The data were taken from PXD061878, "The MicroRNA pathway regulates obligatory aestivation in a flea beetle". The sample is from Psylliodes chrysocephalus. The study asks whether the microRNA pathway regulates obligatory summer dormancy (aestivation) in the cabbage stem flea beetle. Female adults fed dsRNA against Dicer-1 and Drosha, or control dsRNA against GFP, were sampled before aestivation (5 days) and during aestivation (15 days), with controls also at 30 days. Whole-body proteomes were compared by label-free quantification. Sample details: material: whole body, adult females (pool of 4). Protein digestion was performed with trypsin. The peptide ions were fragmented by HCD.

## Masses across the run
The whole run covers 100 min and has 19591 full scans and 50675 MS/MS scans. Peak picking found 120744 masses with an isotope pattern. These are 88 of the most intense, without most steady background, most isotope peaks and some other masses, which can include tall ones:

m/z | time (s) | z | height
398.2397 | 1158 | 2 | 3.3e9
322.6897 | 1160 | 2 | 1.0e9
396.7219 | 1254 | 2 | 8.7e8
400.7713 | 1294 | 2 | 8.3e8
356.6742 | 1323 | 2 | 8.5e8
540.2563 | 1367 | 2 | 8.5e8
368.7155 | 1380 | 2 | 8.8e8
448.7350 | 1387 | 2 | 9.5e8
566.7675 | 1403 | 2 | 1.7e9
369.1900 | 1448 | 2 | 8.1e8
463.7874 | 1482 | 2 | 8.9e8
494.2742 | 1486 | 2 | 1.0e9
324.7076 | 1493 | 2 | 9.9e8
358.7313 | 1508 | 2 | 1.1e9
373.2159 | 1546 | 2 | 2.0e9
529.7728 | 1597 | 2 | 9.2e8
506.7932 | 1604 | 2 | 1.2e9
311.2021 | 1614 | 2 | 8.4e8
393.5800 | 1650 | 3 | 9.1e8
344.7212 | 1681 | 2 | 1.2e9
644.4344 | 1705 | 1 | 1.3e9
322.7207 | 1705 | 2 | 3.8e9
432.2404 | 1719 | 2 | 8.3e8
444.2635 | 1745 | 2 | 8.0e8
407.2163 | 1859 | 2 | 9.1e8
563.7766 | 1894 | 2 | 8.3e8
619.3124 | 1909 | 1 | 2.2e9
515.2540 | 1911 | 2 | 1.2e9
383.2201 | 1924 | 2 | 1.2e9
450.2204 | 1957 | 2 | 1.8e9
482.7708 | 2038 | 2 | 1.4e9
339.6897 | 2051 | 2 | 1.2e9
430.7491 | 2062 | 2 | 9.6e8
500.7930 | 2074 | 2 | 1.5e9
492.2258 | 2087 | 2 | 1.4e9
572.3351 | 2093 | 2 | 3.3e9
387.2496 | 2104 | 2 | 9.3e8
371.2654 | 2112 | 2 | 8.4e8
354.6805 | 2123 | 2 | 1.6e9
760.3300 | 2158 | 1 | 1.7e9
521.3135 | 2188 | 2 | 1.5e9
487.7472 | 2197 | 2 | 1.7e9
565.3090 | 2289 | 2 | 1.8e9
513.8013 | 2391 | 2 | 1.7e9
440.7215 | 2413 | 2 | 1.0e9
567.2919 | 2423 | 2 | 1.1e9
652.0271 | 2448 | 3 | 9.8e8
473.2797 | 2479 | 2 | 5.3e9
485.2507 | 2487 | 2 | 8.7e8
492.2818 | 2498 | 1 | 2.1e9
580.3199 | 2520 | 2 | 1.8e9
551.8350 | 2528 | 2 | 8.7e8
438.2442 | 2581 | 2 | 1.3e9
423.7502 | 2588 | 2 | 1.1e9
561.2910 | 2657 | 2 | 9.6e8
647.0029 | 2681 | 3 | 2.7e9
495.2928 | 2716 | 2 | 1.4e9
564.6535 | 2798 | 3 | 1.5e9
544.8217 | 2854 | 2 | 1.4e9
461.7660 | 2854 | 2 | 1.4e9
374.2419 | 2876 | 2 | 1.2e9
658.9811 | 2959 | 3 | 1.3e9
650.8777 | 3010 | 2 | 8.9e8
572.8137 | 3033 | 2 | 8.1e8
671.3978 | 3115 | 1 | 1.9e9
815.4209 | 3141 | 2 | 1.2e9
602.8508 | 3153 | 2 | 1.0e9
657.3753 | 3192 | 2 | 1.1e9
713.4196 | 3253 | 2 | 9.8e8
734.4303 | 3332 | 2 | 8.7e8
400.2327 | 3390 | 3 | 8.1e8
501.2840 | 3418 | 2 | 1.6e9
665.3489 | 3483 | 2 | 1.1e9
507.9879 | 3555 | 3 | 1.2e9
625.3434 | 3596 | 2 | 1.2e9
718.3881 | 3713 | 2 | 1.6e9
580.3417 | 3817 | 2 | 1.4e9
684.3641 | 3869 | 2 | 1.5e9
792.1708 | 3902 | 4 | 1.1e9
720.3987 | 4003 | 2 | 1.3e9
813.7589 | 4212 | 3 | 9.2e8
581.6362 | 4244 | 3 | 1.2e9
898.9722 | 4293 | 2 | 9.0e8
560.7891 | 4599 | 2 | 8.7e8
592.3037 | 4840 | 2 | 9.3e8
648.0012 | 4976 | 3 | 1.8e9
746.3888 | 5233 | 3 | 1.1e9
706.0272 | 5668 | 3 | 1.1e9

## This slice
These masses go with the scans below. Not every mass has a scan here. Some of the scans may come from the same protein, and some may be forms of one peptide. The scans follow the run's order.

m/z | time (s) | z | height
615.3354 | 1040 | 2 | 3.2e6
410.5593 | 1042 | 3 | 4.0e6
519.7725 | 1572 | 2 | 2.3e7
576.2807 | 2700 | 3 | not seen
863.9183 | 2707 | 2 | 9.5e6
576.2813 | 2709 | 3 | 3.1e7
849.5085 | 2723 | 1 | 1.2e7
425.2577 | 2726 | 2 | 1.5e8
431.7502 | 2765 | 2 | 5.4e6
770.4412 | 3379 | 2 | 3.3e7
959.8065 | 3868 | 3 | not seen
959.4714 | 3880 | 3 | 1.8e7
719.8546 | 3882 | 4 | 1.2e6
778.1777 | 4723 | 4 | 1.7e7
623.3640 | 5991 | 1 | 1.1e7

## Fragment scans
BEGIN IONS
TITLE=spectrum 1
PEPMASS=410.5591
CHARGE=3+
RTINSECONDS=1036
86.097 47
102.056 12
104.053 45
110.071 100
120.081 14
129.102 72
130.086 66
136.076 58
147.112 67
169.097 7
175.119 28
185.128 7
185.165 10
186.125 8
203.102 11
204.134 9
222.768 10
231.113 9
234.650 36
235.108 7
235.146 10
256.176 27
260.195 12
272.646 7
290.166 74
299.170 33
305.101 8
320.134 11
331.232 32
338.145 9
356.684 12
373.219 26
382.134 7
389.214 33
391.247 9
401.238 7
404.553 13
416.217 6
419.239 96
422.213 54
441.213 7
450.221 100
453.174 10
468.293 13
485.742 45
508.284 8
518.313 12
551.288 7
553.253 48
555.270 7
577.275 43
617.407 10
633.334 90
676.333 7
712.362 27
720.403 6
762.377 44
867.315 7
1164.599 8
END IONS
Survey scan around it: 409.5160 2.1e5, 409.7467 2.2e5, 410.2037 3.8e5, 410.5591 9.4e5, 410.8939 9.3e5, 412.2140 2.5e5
Peptide: RVYVDEHALK [secure, 99%]
From: Vitellogenin (PSYICH_LOCUS4678, A0A9P0GB72)
Interpreted peaks:
L/I immonium	86.097
E immonium	102.056
H immonium	110.071
y1-H2O+	129.102
y1-NH3+	130.086
Y immonium	136.076
y1+	147.112
internal AL	185.128
y4++	234.650
b2+	256.176
y2+	260.195
y5-H2O++	290.166
y5++	299.170
internal EHA-H2O	320.134
y3+	331.232
internal EHA	338.145
y6++	356.684
internal DEH	382.134
a3+	391.247
precursor-H2O+++	404.553
b3+	419.239
b7-H2O++	441.213
b7++	450.221
internal DEHA	453.174
y4+	468.293
b8++	485.742
b5+	633.334
y6+	712.362
b6+	762.377

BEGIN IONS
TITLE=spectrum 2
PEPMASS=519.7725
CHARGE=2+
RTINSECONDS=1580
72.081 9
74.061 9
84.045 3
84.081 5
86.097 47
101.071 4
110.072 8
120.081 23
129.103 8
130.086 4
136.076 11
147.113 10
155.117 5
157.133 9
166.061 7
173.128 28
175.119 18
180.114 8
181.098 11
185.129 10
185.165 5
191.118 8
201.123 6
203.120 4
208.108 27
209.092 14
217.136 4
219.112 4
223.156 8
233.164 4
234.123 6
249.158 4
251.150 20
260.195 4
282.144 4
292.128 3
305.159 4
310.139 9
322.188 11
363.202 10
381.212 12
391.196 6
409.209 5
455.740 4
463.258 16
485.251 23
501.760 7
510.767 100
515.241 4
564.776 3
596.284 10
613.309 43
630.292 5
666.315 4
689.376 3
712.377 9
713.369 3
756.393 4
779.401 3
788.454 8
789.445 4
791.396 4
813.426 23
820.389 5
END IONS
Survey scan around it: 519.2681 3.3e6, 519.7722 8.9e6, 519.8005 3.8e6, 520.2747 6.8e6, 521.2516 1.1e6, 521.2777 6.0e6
Peptide: QPTVQYFR [secure, 99%]
From: Vitellogenin (PSYICH_LOCUS4678, A0A9P0GB72)
Interpreted peaks:
V immonium	72.081
T immonium	74.061
Q-NH3 immonium	84.045
a1+	101.071
F immonium	120.081
Y immonium	136.076
internal TV-CO	173.128
y1+	175.119
internal TV	201.123
b2-H2O+	208.108
b2-NH3+	209.092
internal QY	292.128
y2-NH3+	305.159
b3-NH3+	310.139
y2+	322.188
internal VQY	391.196
b4-NH3+	409.209
y7++	455.740
y3+	485.251
precursor-H2O++	510.767
y4-NH3+	596.284
y4+	613.309
y5+	712.377
y6+	813.426

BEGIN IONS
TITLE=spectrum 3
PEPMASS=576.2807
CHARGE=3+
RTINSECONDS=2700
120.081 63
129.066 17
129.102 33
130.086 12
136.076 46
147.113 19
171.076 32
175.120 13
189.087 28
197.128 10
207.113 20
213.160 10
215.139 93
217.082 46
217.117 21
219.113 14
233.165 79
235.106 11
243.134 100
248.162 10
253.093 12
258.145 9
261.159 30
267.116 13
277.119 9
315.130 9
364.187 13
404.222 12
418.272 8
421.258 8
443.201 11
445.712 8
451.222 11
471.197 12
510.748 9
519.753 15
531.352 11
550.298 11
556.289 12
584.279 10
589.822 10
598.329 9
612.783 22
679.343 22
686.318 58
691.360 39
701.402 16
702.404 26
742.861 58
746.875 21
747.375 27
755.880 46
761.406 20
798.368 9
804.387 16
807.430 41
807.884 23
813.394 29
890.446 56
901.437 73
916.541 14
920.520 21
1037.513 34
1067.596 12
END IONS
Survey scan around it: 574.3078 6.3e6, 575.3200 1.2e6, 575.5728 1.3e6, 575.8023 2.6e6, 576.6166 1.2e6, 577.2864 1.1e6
Peptide: TDEGEQFIKEEVFR [secure, 99%]
From: Vitellogenin (PSYICH_LOCUS4678, A0A9P0GB72)
Interpreted peaks:
F immonium	120.081
y1+	175.120
a2+	189.087
b2+	217.082
internal GEQ	315.130
y6++	404.222
y3+	421.258
y4+	550.298
y9++	598.329
y5+	679.343
y11++	691.360
y12-H2O++	746.875
y12-NH3++	747.375
y12++	755.880
y13-H2O++	804.387
y6+	807.430
y13++	813.394
y7+	920.520
y8+	1067.596

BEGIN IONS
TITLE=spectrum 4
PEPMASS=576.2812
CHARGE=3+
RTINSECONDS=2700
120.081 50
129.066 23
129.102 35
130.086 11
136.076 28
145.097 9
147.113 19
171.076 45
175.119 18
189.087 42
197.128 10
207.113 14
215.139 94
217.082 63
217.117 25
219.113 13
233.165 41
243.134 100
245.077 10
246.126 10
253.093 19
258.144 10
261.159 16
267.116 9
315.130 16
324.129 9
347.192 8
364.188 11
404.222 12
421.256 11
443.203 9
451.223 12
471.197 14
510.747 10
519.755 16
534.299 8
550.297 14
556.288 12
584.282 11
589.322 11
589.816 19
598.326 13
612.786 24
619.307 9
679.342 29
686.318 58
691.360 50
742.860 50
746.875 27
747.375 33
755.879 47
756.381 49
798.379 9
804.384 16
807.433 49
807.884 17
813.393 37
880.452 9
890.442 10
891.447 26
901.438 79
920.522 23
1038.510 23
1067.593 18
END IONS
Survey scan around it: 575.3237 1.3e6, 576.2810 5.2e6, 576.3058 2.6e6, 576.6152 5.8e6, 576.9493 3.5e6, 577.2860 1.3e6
Same precursor as scan 3 and at about the same time. Recurring here: that scan's y6+, y6++, y7+, y8+, y9++, y11++, y12++ and y13++.
Peptide: TDEGEQFIKEEVFR [secure, 99%]
From: Vitellogenin (PSYICH_LOCUS4678, A0A9P0GB72)
Interpreted peaks:
F immonium	120.081
y1+	175.119
a2+	189.087
b2+	217.082
internal GEQ	315.130
y6++	404.222
y3+	421.256
y8++	534.299
y4+	550.297
y9-H2O++	589.322
y9-NH3++	589.816
y9++	598.326
y5+	679.342
y11++	691.360
y12-H2O++	746.875
y12-NH3++	747.375
y12++	755.879
y12++ iso1	756.381
y13-H2O++	804.384
y6+	807.433
y13++	813.393
y7+	920.522
y8+	1067.593

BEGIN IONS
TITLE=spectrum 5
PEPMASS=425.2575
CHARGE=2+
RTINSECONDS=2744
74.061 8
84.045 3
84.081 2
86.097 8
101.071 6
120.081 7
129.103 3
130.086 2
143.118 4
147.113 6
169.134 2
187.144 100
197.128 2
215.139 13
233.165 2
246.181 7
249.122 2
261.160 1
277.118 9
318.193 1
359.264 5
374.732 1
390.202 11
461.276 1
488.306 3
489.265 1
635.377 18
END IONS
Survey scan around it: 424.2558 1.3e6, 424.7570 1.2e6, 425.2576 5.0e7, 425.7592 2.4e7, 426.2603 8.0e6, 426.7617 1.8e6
Peptide: TLFELVK [secure, 98%]
From: Vitellogenin (PSYICH_LOCUS4678, A0A9P0GB72)
Interpreted peaks:
a1+	74.061
E-H2O immonium	84.045
K-NH3 immonium	84.081
L/I immonium	86.097
F immonium	120.081
y1-H2O+	129.103
y1-NH3+	130.086
y1+	147.113
a2+	187.144
b2-H2O+	197.128
b2+	215.139
internal LF-CO	233.165
y2+	246.181
internal FE-CO	249.122
internal LF	261.160
internal FE	277.118
y5++	318.193
y3+	359.264
y6++	374.732
internal LFE	390.202
y4+	488.306
y5+	635.377

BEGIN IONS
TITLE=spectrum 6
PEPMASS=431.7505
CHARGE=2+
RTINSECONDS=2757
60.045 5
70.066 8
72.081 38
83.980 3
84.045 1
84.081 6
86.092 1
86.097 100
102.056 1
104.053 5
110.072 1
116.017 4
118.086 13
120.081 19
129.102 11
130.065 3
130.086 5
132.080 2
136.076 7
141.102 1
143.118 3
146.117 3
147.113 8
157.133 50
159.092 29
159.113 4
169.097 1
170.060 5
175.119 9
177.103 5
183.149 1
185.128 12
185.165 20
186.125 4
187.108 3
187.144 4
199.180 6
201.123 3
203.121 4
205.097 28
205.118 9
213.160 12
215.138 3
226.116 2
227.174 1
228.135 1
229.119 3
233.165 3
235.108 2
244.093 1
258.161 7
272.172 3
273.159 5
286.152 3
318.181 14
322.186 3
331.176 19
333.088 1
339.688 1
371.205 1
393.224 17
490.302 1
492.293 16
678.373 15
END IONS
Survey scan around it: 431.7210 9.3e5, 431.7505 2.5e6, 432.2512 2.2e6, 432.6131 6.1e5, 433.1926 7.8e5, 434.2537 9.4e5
Peptide: AIWVAFR [probable, 90%]
From: Vitellogenin (PSYICH_LOCUS4678, A0A9P0GB72)
Interpreted peaks:
V immonium	72.081
L/I immonium	86.097
F immonium	120.081
a2+	157.133
W immonium	159.092
y1+	175.119
b2+	185.128
internal WV-CO	258.161
internal WV	286.152
internal VAF	318.181
y2+	322.186
y5-NH3++	331.176
y5++	339.688
b3+	371.205
y3+	393.224
y4+	492.293
y5+	678.373

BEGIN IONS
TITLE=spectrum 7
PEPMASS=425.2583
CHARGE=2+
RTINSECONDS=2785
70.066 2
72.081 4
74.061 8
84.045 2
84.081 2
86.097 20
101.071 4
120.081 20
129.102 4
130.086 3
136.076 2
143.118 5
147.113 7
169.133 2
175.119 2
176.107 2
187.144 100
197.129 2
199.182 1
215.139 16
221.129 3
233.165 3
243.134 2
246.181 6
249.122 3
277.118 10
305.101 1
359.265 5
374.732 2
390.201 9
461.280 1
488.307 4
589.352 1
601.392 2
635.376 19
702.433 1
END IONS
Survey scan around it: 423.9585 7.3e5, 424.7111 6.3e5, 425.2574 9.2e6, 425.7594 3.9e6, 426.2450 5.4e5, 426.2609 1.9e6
The same precursor as scan 5. Recurring here: that scan's b2+, y1+, y2+, y3+, y4+, y5+ and y6++.
Peptide: TLFELVK [probable, 95%]
From: Vitellogenin (PSYICH_LOCUS4678, A0A9P0GB72)
Interpreted peaks:
V immonium	72.081
a1+	74.061
E-H2O immonium	84.045
K-NH3 immonium	84.081
L/I immonium	86.097
F immonium	120.081
y1-H2O+	129.102
y1-NH3+	130.086
y1+	147.113
a2+	187.144
b2-H2O+	197.129
b2+	215.139
internal EL	243.134
y2+	246.181
internal FE-CO	249.122
internal FE	277.118
y3+	359.265
y6++	374.732
internal LFE	390.201
y4+	488.307
y5+	635.376

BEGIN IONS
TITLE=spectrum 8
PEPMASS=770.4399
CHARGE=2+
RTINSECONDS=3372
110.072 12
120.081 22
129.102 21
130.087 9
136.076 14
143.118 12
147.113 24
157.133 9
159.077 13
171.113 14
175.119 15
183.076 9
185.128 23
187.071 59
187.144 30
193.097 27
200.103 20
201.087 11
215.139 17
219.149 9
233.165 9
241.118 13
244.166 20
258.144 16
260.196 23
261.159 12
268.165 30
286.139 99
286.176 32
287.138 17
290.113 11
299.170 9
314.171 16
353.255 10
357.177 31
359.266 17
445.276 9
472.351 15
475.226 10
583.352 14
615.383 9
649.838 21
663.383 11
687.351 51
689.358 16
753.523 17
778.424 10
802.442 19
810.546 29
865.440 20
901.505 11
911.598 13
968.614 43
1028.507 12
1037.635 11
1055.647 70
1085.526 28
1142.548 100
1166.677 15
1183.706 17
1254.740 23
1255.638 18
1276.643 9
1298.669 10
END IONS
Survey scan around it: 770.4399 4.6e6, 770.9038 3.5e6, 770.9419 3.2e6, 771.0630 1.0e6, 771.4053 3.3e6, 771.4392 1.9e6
Peptide: DAVAQSGTGPALLVIK [secure, 99%]
From: Vitellogenin (PSYICH_LOCUS4678, A0A9P0GB72)
Interpreted peaks:
y1-H2O+	129.102
y1-NH3+	130.087
internal AV-CO	143.118
y1+	147.113
a2+	159.077
internal AV	171.113
b2+	187.071
internal AQ	200.103
a3+	258.144
y2+	260.196
b3+	286.139
internal AQS	287.138
internal VAQ	299.170
b4+	357.177
y3+	359.266
y4+	472.351
y12-H2O++	583.352
y7+	753.523
y8+	810.546
y9+	911.598
y10+	968.614
y11-H2O+	1037.635
y11+	1055.647
y12-NH3+	1166.677
y12+	1183.706
y13+	1254.740
Probable co-eluting peptide: LATIGGYSDEFIVR/2 at m/z 770.90, with y1+ 175.119, b2+ 185.128, b3+ 286.176, y5+ 663.383, y7+ 865.440, y8+ 1028.507, y9+ 1085.526, y10+ 1142.548, y11+ 1255.638

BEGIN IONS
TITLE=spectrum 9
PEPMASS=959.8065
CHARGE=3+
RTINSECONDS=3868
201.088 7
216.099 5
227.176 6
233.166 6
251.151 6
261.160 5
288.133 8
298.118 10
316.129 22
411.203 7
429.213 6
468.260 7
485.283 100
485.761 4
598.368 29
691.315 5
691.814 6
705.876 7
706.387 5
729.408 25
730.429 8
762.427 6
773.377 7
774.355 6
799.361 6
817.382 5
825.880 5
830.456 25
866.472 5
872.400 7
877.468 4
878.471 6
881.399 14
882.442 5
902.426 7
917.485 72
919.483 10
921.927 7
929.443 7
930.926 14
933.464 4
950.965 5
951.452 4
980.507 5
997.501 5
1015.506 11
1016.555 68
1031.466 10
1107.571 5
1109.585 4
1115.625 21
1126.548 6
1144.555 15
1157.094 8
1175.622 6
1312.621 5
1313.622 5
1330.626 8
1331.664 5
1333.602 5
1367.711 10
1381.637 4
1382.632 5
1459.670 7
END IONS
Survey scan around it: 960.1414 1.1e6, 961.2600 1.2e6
Peptide: EWIETDKIEGEESSQVVSTMIPNVR via the M+1 peak [secure, 99%]
From: Vitellogenin (PSYICH_LOCUS4678, A0A9P0GB72)
Interpreted peaks:
internal SQ	216.099
a2+	288.133
b2-H2O+	298.118
b2+	316.129
b3-H2O+	411.203
b3+	429.213
y4-NH3+	468.260
y4+	485.283
y5+	598.368
y6+	729.408
y7+	830.456
b15++	881.399
b7+	902.426
y8+	917.485
b16-H2O++	921.927
b16++	930.926
b8-H2O+	997.501
b8+	1015.506
y9+	1016.555
y10+	1115.625
b9-H2O+	1126.548
b9+	1144.555
b11+	1330.626
b12+	1459.670

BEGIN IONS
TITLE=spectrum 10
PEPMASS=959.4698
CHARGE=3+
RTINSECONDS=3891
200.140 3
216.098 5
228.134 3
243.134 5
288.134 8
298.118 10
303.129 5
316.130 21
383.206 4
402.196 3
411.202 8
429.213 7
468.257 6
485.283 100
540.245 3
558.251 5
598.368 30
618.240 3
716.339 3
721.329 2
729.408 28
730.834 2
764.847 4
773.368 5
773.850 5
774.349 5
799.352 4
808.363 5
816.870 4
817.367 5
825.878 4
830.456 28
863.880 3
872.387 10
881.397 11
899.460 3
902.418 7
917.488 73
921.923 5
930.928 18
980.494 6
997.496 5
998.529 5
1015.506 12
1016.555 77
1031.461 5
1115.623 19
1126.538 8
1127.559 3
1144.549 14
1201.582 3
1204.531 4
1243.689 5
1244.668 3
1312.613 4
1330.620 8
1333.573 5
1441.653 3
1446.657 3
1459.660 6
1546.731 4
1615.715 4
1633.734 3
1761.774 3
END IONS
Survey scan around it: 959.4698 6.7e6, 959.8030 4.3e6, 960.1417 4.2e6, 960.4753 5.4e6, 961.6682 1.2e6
Peptide: EWIETDKIEGEESSQVVSTMIPNVR [secure, 99%]
From: Vitellogenin (PSYICH_LOCUS4678, A0A9P0GB72)
Interpreted peaks:
internal QV-CO	200.140
internal SQ	216.098
internal QV	228.134
internal IE	243.134
a2+	288.134
b2-H2O+	298.118
internal SSQ	303.129
b2+	316.130
internal SSQV	402.196
b3-H2O+	411.202
b3+	429.213
y4-NH3+	468.257
y4+	485.283
b4-H2O+	540.245
b4+	558.251
y5+	598.368
b12-H2O++	721.329
y6+	729.408
b13-H2O++	764.847
b13++	773.850
b13++ iso1	774.349
b14-H2O++	808.363
b14++	817.367
y7+	830.456
b15-H2O++	872.387
b15++	881.397
b7+	902.418
y8+	917.488
b16-H2O++	921.923
b16++	930.928
b8-H2O+	997.496
b8+	1015.506
y9+	1016.555
y10+	1115.623
b9-H2O+	1126.538
b9+	1144.549
b10+	1201.582
y11+	1243.689
b11-H2O+	1312.613
b11+	1330.620
b12-H2O+	1441.653
b12+	1459.660
b14-H2O+	1615.715
b14+	1633.734
b15+	1761.774

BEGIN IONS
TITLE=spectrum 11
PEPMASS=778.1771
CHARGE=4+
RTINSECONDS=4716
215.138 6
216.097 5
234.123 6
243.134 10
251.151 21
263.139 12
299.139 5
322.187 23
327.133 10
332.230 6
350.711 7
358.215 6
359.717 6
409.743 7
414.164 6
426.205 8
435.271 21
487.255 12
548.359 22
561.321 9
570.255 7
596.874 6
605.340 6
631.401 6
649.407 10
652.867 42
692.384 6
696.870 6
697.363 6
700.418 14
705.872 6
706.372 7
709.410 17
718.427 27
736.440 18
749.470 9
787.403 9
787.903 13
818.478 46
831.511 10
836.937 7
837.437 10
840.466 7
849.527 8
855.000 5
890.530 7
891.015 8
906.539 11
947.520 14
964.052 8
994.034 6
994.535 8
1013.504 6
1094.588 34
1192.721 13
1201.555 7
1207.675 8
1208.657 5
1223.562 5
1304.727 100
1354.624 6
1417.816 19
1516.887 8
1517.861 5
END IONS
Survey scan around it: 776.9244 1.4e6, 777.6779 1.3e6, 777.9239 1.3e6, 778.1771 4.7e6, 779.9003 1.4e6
Peptide: IHALITSIGNTGSYYVLPIFEPFLEGKK via the M+2 peak [secure, 98%]
From: Vitellogenin (PSYICH_LOCUS4678, A0A9P0GB72)
Interpreted peaks:
internal IT	215.138
internal NT	216.097
internal LE	243.134
b2+	251.151
internal YV	263.139
internal YY-CO	299.139
b3+	322.187
internal YY	327.133
y3+	332.230
internal PIF	358.215
b7-H2O++	359.717
y7++	409.743
internal SYY	414.164
internal YYV	426.205
b4+	435.271
internal PIFE	487.255
b5+	548.359
b11++	561.321
b6-H2O+	631.401
b6+	649.407
y11++	652.867
b14-H2O++	705.872
b14-NH3++	706.372
y12++	709.410
b7-H2O+	718.427
b7+	736.440
b15-H2O++	787.403
b15-NH3++	787.903
y7+	818.478
b8-H2O+	831.511
b16-H2O++	836.937
b16-NH3++	837.437
y14++	840.466
b8+	849.527
b9+	906.539
y8+	947.520
y17++	994.034
y17++ iso1	994.535
y9+	1094.588
y10+	1207.675
y11+	1304.727
y12+	1417.816
y13+	1516.887

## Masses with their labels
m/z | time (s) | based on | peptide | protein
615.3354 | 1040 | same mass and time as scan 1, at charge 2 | RVYVDEHALK | Vitellogenin (A0A9P0GB72)
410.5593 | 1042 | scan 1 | RVYVDEHALK | Vitellogenin (A0A9P0GB72)
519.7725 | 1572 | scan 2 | QPTVQYFR | Vitellogenin (A0A9P0GB72)
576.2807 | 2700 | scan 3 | TDEGEQFIKEEVFR | Vitellogenin (A0A9P0GB72)
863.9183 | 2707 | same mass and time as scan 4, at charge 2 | TDEGEQFIKEEVFR | Vitellogenin (A0A9P0GB72)
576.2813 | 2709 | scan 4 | TDEGEQFIKEEVFR | Vitellogenin (A0A9P0GB72)
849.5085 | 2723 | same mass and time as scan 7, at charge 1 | TLFELVK | Vitellogenin (A0A9P0GB72)
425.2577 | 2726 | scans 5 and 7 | TLFELVK | Vitellogenin (A0A9P0GB72)
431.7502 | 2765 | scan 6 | AIWVAFR | Vitellogenin (A0A9P0GB72)
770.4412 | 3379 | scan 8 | DAVAQSGTGPALLVIK | Vitellogenin (A0A9P0GB72)
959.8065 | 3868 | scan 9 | EWIETDKIEGEESSQVVSTMIPNVR via the M+1 peak | Vitellogenin (A0A9P0GB72)
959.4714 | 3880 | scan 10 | EWIETDKIEGEESSQVVSTMIPNVR | Vitellogenin (A0A9P0GB72)
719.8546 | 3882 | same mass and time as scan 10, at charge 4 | EWIETDKIEGEESSQVVSTMIPNVR | Vitellogenin (A0A9P0GB72)
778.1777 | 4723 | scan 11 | IHALITSIGNTGSYYVLPIFEPFLEGKK via the M+2 peak | Vitellogenin (A0A9P0GB72)
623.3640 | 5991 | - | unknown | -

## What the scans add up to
- Scans 1, 2, 3, 4, 5, 6, 7, 8, 9, 10 and 11: 8 peptides of Vitellogenin (PSYICH_LOCUS4678, A0A9P0GB72). These scans cover residues 482-544, 568-577, 590-603 and 621-648 of its 1793 residues.